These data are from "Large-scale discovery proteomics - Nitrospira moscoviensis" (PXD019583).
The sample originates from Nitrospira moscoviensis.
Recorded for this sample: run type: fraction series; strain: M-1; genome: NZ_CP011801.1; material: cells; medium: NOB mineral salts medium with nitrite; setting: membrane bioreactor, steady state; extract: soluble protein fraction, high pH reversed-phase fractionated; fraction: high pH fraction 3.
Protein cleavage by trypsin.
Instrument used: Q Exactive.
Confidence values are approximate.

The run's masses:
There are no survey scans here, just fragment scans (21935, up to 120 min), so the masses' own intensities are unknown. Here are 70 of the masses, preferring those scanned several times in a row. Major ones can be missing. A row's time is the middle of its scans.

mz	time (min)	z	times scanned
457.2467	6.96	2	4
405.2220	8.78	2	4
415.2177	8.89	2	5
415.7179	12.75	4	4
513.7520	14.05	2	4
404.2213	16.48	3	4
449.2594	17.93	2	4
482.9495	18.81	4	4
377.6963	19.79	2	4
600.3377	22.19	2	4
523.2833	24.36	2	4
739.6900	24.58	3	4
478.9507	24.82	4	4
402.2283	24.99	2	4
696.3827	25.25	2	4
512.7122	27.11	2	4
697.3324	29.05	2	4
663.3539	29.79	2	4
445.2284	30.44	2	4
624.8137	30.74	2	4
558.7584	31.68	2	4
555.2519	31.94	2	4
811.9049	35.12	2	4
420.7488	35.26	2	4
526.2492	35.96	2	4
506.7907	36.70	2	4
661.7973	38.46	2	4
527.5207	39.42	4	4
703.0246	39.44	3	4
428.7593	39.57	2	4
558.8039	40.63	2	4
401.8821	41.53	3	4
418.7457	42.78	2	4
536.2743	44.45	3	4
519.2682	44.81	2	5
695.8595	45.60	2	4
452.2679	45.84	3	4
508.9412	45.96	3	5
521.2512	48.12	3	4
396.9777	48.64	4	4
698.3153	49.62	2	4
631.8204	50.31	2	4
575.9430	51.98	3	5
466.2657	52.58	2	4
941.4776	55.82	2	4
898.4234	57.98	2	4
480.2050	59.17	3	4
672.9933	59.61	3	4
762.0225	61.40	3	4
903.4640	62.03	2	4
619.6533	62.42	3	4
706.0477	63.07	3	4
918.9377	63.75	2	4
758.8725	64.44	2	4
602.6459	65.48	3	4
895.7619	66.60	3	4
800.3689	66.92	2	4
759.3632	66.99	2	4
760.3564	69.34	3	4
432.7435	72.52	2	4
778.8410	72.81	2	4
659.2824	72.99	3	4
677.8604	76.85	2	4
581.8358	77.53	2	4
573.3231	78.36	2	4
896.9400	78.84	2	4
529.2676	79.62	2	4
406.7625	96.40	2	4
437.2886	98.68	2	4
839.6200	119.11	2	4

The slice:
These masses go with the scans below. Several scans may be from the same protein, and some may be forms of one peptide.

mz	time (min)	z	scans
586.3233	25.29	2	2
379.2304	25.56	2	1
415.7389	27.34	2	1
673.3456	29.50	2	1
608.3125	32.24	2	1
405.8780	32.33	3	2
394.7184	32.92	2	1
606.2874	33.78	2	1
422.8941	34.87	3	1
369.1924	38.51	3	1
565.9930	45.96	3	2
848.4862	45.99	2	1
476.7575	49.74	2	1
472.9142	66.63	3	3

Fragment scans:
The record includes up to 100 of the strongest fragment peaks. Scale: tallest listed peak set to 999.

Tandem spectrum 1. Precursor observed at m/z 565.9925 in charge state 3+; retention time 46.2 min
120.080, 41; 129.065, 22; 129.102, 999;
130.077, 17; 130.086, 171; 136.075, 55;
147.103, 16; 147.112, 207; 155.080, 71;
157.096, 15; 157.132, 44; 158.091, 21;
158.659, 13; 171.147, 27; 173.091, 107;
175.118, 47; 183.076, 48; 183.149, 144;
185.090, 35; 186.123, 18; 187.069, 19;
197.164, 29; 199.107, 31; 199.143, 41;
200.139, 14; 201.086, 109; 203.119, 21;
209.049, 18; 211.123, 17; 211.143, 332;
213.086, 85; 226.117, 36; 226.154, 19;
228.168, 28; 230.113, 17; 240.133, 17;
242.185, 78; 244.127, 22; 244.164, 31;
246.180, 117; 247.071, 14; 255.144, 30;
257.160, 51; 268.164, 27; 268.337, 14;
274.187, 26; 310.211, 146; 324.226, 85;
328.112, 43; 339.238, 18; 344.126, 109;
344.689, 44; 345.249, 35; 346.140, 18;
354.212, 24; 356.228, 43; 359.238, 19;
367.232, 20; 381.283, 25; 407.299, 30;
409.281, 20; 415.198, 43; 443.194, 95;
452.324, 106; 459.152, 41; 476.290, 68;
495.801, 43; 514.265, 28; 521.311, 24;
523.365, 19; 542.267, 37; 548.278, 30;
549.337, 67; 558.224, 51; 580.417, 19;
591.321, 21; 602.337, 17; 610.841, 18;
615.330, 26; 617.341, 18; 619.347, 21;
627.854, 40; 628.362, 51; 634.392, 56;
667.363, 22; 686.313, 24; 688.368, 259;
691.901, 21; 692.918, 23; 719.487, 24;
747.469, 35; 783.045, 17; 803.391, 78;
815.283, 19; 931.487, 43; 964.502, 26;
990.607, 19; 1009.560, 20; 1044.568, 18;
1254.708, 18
Interpreted peaks: y1 +K (147.112), y2 +V (246.180), y3 +V (345.249), y4 +M (476.290), y5 +D (591.321), y6 +P (688.368), y6++ (344.689), y7 +D (803.391), y8 +K (931.487), y9 +L (1044.568), y11 +PL (1254.708), y11++ (627.854), y12++ +K (691.901), b2 +EA (201.086), b11++ (610.841), y1-H2O (129.102), y1-NH3 (130.086), y2-H2O (228.168), y11-NH3++ (619.347), b2-H2O (183.076), b5-H2O (521.311), b6-H2O (634.392), b7-H2O (747.469), b9-H2O (990.607), b9-H2O++ (495.801), b11-NH3++ (602.337), b12-H2O++ (667.363), a2 (173.091), PLL internal (324.226), DPD internal (328.112), IKP internal (339.238), PDM internal (344.126), DMV internal (346.140), PDMV internal (443.194), IKPL internal (452.324), DPDM internal (459.152), y11++ 13C (628.362)
ID: EAIKPLLKDPDMVVK
ID confidence: near certain, 99%
Runners-up: n/a
From: HEAT repeat domain-containing protein (NITMOv2_1179, A0A0K2G9J4)

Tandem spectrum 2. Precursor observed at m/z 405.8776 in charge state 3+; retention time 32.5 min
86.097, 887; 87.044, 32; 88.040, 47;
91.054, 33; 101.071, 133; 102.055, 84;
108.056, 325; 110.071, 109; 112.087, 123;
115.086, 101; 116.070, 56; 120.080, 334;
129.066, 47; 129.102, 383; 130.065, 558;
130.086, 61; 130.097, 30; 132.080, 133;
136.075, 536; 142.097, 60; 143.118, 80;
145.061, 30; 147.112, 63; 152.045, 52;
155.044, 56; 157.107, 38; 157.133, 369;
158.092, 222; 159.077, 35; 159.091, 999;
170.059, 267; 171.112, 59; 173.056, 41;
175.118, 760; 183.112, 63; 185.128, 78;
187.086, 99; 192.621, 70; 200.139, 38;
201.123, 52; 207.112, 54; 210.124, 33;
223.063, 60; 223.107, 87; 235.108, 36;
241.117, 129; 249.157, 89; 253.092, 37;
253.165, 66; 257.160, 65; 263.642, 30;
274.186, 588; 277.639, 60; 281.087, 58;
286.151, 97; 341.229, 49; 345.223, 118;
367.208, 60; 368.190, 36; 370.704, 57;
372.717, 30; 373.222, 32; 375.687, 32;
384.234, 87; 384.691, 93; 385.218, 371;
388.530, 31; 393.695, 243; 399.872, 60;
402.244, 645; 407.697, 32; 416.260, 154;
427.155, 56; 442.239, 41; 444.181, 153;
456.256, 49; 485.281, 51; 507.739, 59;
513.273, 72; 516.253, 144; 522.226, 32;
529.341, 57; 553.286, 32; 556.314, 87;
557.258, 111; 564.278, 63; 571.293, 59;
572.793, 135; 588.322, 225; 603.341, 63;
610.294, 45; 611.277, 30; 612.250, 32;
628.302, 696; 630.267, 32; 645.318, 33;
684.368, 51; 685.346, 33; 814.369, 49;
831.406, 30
Interpreted peaks: y1 +R (175.118), y2 +V (274.186), y3 +Q (402.244), y4 +W (588.322), y8++ (516.253), y9++ +L (572.793), b2 +AL (185.128), b3 +R (341.229), b4 +D (456.256), b5 +G (513.273), b6 +D (628.302), b7 +W (814.369), b7++ (407.697), y1-H2O (157.107), y1-NH3 (158.092), y2-NH3 (257.160), y3-H2O (384.234), y3-NH3 (385.218), y4-NH3 (571.293), y4-NH3++ (286.151), y5-H2O (685.346), y8-NH3++ (507.739), y9-NH3++ (564.278), b6-H2O (610.294), b6-NH3 (611.277), a2 (157.133), a5 (485.281), precursor-H2O+++ (399.872), DG-CO internal (145.061), DG internal (173.056), LRDG internal (442.239), RDGD internal (444.181), immonium L/I (86.097), immonium D (88.040), immonium Q (101.071), immonium R-NH3 (112.087), immonium W (159.091)
ID: ALRDGDWQVR
ID confidence: near certain, 99%
Runners-up: n/a
From: HEAT repeat domain-containing protein (NITMOv2_1179, A0A0K2G9J4)

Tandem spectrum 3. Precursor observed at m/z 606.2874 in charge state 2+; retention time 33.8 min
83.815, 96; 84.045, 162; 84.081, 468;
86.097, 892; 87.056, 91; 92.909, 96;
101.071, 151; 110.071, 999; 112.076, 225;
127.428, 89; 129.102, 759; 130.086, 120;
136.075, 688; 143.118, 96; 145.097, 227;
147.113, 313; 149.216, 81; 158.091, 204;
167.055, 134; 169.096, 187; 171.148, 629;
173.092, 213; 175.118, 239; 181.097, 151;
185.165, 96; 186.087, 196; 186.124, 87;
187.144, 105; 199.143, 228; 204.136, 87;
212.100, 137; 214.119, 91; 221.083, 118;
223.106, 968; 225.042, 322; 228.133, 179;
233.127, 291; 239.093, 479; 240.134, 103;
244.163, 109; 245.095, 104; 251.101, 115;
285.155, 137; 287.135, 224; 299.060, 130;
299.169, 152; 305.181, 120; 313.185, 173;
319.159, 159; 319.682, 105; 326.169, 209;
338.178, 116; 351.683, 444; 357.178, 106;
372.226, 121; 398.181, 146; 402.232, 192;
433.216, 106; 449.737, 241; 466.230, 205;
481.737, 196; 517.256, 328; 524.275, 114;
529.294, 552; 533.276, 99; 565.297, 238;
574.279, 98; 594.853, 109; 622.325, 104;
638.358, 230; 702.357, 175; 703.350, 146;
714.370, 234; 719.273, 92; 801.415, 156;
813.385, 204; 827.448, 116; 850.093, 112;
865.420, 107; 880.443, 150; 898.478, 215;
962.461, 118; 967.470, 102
Interpreted peaks: y1 +R (175.118), y4 +YVS (524.275), y8 (880.443), y9 +S (967.470), b2 +M(+15.99)P (245.095), y1-NH3 (158.091), b2-CH4SO (181.097), immonium E-H2O (84.045), immonium L/I (86.097), immonium Y (136.075)
ID: M(+15.99)PSGGLEYVSR
ID confidence: very likely, 90%
Runners-up: n/a
From: Putative Response regulator, CheY-like (NITMOv2_3990, A0A0K2GHN0)
Probable second peptide in the scan: VVNAIGQPIDGK [z=2] - y1 (147.113), b2 (199.143), b3 (313.185), y3 (319.159), y5 (529.294), y7 (714.370)

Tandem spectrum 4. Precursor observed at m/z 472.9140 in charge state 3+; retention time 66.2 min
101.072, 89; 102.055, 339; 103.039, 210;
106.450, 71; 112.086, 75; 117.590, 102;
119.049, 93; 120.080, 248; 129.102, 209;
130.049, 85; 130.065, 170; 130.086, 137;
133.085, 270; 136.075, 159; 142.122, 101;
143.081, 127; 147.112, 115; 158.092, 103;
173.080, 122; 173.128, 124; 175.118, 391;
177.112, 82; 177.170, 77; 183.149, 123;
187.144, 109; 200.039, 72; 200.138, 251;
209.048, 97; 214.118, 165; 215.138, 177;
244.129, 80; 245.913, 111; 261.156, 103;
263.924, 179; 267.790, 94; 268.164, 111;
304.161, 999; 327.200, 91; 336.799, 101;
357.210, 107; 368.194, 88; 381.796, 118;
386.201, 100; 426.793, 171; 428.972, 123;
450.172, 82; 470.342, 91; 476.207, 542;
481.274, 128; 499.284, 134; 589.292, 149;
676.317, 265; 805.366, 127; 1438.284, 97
Interpreted peaks: y1 +R (175.118), y2 +E (304.161), y4 +GD (476.207), y5 +I (589.292), y6 +S (676.317), y7 +E (805.366), b2 +LT (215.138), b4 +AA (357.210), b6 +AA (499.284), y1-NH3 (158.092), b3-H2O (268.164), b6-H2O (481.274), a2 (187.144), AAA internal (214.118), TAA internal (244.129), AAAL internal (327.200), immonium E (102.055), immonium R-NH3 (112.086)
ID: LTAAAALESIGDER
ID confidence: near certain, 99%
Runners-up: n/a
From: HEAT repeat domain-containing protein (NITMOv2_1179, A0A0K2G9J4)

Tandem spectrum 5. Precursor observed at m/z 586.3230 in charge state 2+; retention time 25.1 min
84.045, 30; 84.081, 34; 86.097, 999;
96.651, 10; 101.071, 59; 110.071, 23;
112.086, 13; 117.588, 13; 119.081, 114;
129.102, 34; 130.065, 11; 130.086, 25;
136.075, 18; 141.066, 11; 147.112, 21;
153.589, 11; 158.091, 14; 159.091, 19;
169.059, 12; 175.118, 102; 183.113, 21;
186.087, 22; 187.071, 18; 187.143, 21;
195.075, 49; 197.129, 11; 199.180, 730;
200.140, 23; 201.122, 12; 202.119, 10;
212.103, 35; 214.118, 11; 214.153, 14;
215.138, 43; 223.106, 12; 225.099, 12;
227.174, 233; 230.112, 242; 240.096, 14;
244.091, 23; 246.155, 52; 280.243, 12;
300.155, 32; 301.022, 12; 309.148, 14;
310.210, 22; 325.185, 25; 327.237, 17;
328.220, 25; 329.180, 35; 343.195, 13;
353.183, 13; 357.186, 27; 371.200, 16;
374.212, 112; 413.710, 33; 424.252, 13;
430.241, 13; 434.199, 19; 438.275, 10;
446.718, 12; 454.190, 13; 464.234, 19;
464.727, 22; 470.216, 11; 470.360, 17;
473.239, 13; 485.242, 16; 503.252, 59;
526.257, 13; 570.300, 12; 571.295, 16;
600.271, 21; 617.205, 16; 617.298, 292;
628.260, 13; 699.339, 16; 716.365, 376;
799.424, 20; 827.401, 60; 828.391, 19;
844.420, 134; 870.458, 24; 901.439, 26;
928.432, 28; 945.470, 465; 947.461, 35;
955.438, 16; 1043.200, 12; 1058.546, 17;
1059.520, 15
Interpreted peaks: y1 +R (175.118), y2 +A (246.155), y3 +Q (374.212), y4 +E (503.252), y5 +N (617.298), y5++ (309.148), y6 +V (716.365), y7 +Q (844.420), y8 +T (945.470), y8++ (473.239), y9 +I (1058.546), b2 +LI (227.174), b3 +T (328.220), y1-NH3 (158.091), y3-NH3 (357.186), y4-H2O (485.242), y5-NH3 (600.271), y6-NH3 (699.339), y7-NH3 (827.401), y7-H2O++ (413.710), y8-H2O++ (464.234), y8-NH3++ (464.727), b3-H2O (310.210), a2 (199.180), IT-CO internal (187.143), IT-H2O internal (197.129), TQ-CO internal (202.119), TQ-H2O internal (212.103), VN internal (214.118), IT internal (215.138), TQ internal (230.112), NE internal (244.091), ITQ-H2O internal (325.185), TQV internal (329.180), ITQ internal (343.195), immonium E-H2O (84.045), immonium L/I (86.097), immonium Q (101.071), immonium R-NH3 (112.086)
ID: LITQVNEQAR
ID confidence: near certain, 99%
Runners-up: n/a
From: Signal recognition particle receptor FtsY (ftsY, A0A0K2GIP2)

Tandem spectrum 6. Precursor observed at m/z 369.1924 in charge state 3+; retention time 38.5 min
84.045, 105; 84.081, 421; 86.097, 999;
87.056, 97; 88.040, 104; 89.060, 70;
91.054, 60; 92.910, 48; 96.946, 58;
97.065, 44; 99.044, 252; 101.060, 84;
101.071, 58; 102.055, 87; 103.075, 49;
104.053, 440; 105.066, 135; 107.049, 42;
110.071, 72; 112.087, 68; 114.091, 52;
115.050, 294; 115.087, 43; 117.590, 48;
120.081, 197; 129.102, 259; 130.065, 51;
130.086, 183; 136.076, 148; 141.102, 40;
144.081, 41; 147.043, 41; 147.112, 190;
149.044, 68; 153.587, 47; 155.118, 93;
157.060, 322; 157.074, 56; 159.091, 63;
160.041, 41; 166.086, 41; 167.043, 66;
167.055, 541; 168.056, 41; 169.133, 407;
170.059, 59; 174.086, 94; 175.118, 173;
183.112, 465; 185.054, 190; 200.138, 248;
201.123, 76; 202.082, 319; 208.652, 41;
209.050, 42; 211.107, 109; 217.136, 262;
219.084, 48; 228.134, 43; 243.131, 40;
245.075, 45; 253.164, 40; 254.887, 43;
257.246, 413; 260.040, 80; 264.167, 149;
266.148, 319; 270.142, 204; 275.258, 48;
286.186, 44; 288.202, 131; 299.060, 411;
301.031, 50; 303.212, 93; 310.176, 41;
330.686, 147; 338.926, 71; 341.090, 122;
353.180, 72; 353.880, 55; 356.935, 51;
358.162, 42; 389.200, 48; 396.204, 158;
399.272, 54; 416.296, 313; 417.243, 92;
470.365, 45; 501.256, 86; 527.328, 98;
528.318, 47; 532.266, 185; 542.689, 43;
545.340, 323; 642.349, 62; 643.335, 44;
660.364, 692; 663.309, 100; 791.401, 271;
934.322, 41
Interpreted peaks: y1 +K (147.112), y2 +R (303.212), y3 +L (416.296), y3++ (208.652), y4 +E (545.340), y5 +D (660.364), y5++ (330.686), y6 +M (791.401), y6++ (396.204), b2 +SN (202.082), y1-H2O (129.102), y1-NH3 (130.086), y2-NH3 (286.186), y3-NH3 (399.272), y3-NH3++ (200.138), y4-H2O (527.328), y4-H2O++ (264.167), y5-H2O (642.349), y5-NH3 (643.335), y8-NH3++ (501.256), b2-NH3 (185.054), a2 (174.086), DEL internal (358.162), immonium E-H2O (84.045), immonium K-NH3 (84.081), immonium L/I (86.097), immonium N (87.056), immonium D (88.040), immonium E (102.055), immonium M (104.053), immonium R-NH3 (112.087)
ID: SNLMDELRK
ID confidence: near certain, 99%
Runners-up: n/a
From: Signal recognition particle receptor FtsY (ftsY, A0A0K2GIP2)

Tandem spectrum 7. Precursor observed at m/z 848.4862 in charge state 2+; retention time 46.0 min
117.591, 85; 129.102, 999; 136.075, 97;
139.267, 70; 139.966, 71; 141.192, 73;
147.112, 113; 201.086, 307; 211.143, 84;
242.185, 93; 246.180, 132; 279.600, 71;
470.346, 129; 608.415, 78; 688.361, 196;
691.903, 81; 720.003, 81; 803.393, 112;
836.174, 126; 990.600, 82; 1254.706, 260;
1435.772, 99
The same neutral mass as scan 1, in a different charge state and at about the same time. The peaks in common include scan 1's b2, y1, y2, y6, y7, y11 and y12++.
Interpreted peaks: y1 +K (147.112), y2 +V (246.180), y6 (688.361), y7 +D (803.393), y11 (1254.706), y12++ +K (691.903), b2 +EA (201.086), y1-H2O (129.102), b9-H2O (990.600)
ID: EAIKPLLKDPDMVVK
ID confidence: near certain, 99%
Runners-up: n/a
From: HEAT repeat domain-containing protein (NITMOv2_1179, A0A0K2G9J4)

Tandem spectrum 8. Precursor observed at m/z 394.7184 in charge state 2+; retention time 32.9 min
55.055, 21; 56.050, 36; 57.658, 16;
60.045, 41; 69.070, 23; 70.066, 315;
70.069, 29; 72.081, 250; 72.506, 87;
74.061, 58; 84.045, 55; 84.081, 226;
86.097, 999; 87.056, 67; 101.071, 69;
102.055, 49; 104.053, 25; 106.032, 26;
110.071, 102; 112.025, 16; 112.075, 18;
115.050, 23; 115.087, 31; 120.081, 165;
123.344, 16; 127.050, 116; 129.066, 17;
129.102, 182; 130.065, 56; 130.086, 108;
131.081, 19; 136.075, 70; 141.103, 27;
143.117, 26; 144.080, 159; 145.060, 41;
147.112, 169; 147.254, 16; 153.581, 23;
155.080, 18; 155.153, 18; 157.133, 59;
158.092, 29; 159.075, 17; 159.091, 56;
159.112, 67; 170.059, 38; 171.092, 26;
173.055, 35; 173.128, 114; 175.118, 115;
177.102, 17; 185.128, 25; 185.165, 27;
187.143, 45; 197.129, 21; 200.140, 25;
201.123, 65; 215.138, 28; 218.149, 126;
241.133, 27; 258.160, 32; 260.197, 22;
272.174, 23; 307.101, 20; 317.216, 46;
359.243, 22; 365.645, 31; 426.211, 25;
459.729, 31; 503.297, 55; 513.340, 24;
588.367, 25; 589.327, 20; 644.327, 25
Interpreted peaks: y1 +K (147.112), y2 +A (218.149), y3 +V (317.216), y4 +W (503.297), b2 +GD (173.055), y1-H2O (129.102), y1-NH3 (130.086), y2-H2O (200.140), y2-NH3 (201.123), a2 (145.060), immonium V (72.081), immonium K-NH3 (84.081), immonium L/I (86.097), immonium W (159.091)
ID: GDLWVAK
ID confidence: very likely, 85%
Runners-up: n/a
From: Putative dioxygenase (NITMOv2_0063, A0A0K2G6F0)

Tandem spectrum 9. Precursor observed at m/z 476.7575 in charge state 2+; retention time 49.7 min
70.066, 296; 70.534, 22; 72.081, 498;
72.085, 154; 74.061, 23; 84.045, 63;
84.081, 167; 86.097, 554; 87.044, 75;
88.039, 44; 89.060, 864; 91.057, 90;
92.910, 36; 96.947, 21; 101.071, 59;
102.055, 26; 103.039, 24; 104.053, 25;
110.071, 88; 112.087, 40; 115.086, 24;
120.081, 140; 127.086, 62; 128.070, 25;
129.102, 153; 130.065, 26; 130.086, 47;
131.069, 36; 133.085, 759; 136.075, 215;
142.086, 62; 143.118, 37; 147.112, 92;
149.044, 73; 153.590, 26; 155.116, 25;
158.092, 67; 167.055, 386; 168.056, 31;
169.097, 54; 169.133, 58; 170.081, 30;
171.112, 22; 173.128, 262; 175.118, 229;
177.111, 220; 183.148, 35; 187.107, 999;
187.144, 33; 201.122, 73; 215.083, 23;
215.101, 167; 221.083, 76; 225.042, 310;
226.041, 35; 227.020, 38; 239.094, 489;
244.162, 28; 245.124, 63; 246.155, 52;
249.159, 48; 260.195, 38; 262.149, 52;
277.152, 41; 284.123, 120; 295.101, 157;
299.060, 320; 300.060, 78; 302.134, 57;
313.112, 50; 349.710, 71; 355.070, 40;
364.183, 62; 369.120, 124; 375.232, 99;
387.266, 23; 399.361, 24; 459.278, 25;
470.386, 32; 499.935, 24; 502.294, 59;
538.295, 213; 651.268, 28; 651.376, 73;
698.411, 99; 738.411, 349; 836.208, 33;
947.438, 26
Interpreted peaks: y1 +R (175.118), y2 +S (262.149), y3 +L (375.232), y4 +Y (538.295), y5 +L (651.376), y6 +S (738.411), b2 +DV (215.101), b3 +S (302.134), y1-NH3 (158.092), y2-NH3 (245.124), b3-H2O (284.123), a1 (88.039), a2 (187.107), SLY internal (364.183), immonium V (72.081), immonium L/I (86.097), immonium R-NH3 (112.087), immonium Y (136.075)
ID: DVSLYLSR
ID confidence: near certain, 99%
Runners-up: n/a
From: Putative dioxygenase (NITMOv2_0063, A0A0K2G6F0)

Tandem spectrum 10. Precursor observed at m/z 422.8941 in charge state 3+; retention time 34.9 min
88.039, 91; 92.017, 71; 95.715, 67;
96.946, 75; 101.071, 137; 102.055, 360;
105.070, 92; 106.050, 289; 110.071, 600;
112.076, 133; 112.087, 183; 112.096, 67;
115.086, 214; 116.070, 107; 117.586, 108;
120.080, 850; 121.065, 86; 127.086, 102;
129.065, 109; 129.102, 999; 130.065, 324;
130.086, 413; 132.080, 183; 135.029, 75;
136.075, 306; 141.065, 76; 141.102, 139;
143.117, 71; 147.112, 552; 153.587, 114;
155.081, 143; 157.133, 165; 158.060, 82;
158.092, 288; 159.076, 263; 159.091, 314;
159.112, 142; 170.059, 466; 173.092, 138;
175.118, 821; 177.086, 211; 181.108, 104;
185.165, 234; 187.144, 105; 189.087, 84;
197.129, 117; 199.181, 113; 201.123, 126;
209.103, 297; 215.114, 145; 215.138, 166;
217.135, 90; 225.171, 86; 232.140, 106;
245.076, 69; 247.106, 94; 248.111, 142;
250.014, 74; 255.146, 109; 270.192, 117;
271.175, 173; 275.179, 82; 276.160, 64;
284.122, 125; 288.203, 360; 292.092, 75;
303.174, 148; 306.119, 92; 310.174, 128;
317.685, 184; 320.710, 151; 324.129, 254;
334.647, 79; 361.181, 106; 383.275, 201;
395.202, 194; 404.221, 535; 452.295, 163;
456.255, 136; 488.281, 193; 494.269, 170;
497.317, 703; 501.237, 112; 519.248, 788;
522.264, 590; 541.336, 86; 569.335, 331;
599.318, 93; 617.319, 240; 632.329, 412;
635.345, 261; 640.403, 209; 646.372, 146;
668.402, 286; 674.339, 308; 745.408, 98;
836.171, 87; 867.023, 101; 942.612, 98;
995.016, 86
Interpreted peaks: y1 +R (175.118), y2 +G (232.140), y3 +A (303.174), y4 +T (404.221), y5 +D (519.248), y6 +I (632.329), y7 +L (745.408), b2 +HA (209.103), b3 +D (324.129), b5 +VV (522.264), b6 +L (635.345), y1-NH3 (158.092), y2-NH3 (215.114), y5-H2O (501.237), b3-H2O (306.119), a2 (181.108), a5 (494.269), immonium D (88.039), immonium H (110.071), immonium R-NH3 (112.087)
ID: HADVVLIDTAGR
ID confidence: very likely, 90%
Runners-up: n/a
From: Signal recognition particle receptor FtsY (ftsY, A0A0K2GIP2)

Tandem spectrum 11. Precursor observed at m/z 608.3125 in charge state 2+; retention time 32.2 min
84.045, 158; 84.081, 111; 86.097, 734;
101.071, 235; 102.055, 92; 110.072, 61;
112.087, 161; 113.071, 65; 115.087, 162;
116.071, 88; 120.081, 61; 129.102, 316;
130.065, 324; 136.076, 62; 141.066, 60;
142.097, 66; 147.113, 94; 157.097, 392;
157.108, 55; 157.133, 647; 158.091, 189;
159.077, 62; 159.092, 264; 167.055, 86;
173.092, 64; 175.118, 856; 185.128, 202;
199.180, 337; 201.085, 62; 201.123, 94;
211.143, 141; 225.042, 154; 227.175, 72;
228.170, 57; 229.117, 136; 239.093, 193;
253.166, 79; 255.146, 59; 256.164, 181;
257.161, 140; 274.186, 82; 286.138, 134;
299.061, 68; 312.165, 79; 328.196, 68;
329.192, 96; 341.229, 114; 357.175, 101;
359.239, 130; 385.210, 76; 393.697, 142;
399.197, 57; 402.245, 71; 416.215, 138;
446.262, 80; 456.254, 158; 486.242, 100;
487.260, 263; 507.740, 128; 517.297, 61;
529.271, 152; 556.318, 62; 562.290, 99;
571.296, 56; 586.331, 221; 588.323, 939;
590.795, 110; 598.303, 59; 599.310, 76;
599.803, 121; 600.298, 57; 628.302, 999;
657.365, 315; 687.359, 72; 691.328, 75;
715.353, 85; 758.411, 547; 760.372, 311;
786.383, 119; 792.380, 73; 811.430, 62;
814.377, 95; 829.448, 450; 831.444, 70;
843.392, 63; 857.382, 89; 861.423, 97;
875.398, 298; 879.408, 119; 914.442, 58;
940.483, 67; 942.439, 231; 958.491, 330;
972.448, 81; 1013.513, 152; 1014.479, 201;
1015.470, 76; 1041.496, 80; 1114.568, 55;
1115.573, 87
The same neutral mass as scan 2, in a different charge state and at about the same time. Shared peaks include scan 2's b3, b4, b6, b7, y1, y2, y3 and y4.
Interpreted peaks: y1 +R (175.118), y2 +V (274.186), y3 +Q (402.245), y4 +W (588.323), y6 +GD (760.372), y7 +D (875.398), b2 +AL (185.128), b3 +R (341.229), b4 +D (456.254), b6 +GD (628.302), b7 +W (814.377), b8 +Q (942.439), y1-H2O (157.108), y1-NH3 (158.091), y2-NH3 (257.161), y4-NH3 (571.296), y7-H2O (857.382), y8-NH3 (1014.479), y8-NH3++ (507.740), a2 (157.133), a7 (786.383), a8 (914.442), precursor-H2O++ (599.310), precursor-NH3++ (599.803), immonium Q-NH3 (84.045), immonium L/I (86.097), immonium Q (101.071), immonium R-NH3 (112.087), immonium W (159.092)
ID: ALRDGDWQVR
ID confidence: near certain, 99%
Runners-up: n/a
From: HEAT repeat domain-containing protein (NITMOv2_1179, A0A0K2G9J4)
Probable second peptide in the scan: VGVEATAVASGPR [z=2] - b2 (157.097), b3 (256.164), y3 (329.192), y5 (487.260), y6 (586.331), y7 (657.365), y8 (758.411), y9 (829.448), y10 (958.491)

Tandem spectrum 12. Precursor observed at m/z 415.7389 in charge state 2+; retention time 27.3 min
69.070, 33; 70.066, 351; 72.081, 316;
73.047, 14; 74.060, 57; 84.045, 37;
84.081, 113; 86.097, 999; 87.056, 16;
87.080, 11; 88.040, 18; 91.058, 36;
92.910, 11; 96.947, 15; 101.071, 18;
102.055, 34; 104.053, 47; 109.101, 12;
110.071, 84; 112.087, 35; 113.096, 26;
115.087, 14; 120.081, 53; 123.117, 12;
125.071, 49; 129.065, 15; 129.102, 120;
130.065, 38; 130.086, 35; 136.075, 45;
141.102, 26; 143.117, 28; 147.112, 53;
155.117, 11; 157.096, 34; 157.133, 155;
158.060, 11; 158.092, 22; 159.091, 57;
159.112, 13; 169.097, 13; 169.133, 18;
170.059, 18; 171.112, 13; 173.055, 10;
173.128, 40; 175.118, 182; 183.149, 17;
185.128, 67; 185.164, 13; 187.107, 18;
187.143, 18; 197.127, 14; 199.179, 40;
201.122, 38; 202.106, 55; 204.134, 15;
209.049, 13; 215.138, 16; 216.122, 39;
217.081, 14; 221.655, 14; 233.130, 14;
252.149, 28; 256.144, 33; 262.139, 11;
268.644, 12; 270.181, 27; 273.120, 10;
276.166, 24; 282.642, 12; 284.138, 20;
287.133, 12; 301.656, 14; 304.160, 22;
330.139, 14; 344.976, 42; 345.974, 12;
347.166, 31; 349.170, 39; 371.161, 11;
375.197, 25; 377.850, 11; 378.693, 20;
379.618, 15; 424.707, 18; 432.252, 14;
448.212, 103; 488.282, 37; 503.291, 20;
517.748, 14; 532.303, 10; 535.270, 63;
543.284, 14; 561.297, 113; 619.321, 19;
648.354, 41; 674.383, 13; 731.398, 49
Interpreted peaks: y1 +R (175.118), y3 +GD (347.166), y4 +T (448.212), y5 +L (561.297), y6 +I (674.383), y7 +G (731.398), b2 +VG (157.096), b3 +I (270.181), y1-NH3 (158.092), y2-NH3 (273.120), y3-NH3 (330.139), y5-H2O (543.284), a2 (129.102), GI-CO internal (143.117), GI internal (171.112), GD internal (173.055), LT-CO internal (187.143), LT-H2O internal (197.127), LT internal (215.138), immonium V (72.081), immonium T (74.060), immonium L/I (86.097), immonium D (88.040), immonium R-NH3 (112.087)
ID: VGILTGDR
ID confidence: near certain, 99%
Runners-up: n/a
From: Putative Helicase (N-terminal) (NITMOv2_2416, A0A0K2GCZ4)

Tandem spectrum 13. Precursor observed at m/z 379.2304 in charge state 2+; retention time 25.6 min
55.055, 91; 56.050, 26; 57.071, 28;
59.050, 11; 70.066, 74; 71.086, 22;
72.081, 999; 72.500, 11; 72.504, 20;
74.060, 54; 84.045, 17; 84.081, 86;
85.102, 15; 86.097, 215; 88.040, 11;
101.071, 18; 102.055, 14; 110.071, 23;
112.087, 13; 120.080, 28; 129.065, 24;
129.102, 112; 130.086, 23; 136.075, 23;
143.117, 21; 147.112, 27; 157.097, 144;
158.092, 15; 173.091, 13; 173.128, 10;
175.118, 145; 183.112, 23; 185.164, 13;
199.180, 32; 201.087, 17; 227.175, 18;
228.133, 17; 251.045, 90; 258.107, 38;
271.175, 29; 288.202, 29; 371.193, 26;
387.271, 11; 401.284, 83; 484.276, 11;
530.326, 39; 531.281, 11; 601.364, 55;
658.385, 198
Interpreted peaks: y1 +R (175.118), y2 +I (288.202), y3 +L (401.284), y4 +E (530.326), y5 +A (601.364), y6 +G (658.385), b2 +VG (157.097), b3 +A (228.133), y1-NH3 (158.092), y2-NH3 (271.175), a2 (129.102), GA-CO internal (101.071), GA internal (129.065), AE-CO internal (173.091), LI-CO internal (199.180), AE internal (201.087), LI internal (227.175), GAE internal (258.107), GAEL internal (371.193), immonium V (72.081), immonium E-H2O (84.045), immonium L/I (86.097), immonium E (102.055), immonium R-NH3 (112.087)
ID: VGAELIR
ID confidence: near certain, 99%
Runners-up: n/a
From: Signal recognition particle receptor FtsY (ftsY, A0A0K2GIP2)

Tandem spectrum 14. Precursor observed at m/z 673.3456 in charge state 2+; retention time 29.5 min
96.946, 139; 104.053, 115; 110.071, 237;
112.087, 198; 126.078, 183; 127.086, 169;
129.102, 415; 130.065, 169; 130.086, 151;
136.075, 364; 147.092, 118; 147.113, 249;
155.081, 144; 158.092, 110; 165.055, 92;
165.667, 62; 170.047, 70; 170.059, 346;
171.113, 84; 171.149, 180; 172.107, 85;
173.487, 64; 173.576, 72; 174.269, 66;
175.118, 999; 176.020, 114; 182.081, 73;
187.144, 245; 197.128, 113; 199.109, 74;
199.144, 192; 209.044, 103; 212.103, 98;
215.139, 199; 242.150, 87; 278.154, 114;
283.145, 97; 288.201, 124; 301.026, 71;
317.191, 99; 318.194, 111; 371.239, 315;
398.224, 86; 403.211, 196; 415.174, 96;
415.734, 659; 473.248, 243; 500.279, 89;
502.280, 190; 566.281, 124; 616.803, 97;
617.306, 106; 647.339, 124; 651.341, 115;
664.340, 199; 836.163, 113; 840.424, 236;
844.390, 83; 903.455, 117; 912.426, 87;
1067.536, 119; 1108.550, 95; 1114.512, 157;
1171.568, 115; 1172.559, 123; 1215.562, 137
Interpreted peaks: y1 +R (175.118), y3 +PM (403.211), y4 +V (502.280), y7++ +ATR (415.734), y8++ +D (473.248), y10++ +GE (566.281), y11++ +T (616.803), b2 +IT (215.139), b11 (1171.568), y1-NH3 (158.092), y11-NH3 (1215.562), b2-H2O (197.128), a2 (187.144), precursor-H2O++ (664.340), immonium M (104.053), immonium R-NH3 (112.087), y11++ 13C (617.306)
ID: ITGEDATRVPMR
ID confidence: very likely, 95%
Runners-up: n/a
From: succinate dehydrogenase (sdhA, A0A0K2GJI6)

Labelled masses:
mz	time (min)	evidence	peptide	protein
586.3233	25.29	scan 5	LITQVNEQAR	ftsY
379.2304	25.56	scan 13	VGAELIR	ftsY
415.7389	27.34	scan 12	VGILTGDR	Putative Helicase (N-terminal) (A0A0K2GCZ4)
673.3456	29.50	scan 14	ITGEDATRVPMR	sdhA
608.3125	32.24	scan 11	ALRDGDWQVR	HEAT repeat domain-containing protein (A0A0K2G9J4)
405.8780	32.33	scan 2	ALRDGDWQVR	HEAT repeat domain-containing protein (A0A0K2G9J4)
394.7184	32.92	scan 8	GDLWVAK	Putative dioxygenase (A0A0K2G6F0)
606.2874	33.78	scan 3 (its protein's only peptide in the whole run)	M(+15.99)PSGGLEYVSR	Putative Response regulator, CheY-like (A0A0K2GHN0) (rests on one peptide)
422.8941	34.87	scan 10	HADVVLIDTAGR	ftsY
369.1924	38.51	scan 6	SNLMDELRK	ftsY
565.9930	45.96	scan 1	EAIKPLLKDPDMVVK	HEAT repeat domain-containing protein (A0A0K2G9J4)
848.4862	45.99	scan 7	EAIKPLLKDPDMVVK	HEAT repeat domain-containing protein (A0A0K2G9J4)
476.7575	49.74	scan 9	DVSLYLSR	Putative dioxygenase (A0A0K2G6F0)
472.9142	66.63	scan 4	LTAAAALESIGDER	HEAT repeat domain-containing protein (A0A0K2G9J4)

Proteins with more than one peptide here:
- Scans 1, 2, 4, 7 and 11: 3 peptides of HEAT repeat domain-containing protein (NITMOv2_1179, A0A0K2G9J4). These scans cover residues 94-103, 222-235 and 238-252 of its 274 residues.
- Scans 5, 6, 10 and 13: 4 peptides of Signal recognition particle receptor FtsY (ftsY, A0A0K2GIP2). These scans cover residues 55-64, 158-164, 186-197 and 202-210 of its 311 residues.
- Scans 8 and 9: 2 peptides of Putative dioxygenase (NITMOv2_0063, A0A0K2G6F0). These scans cover residues 84-91 and 225-231 of its 369 residues.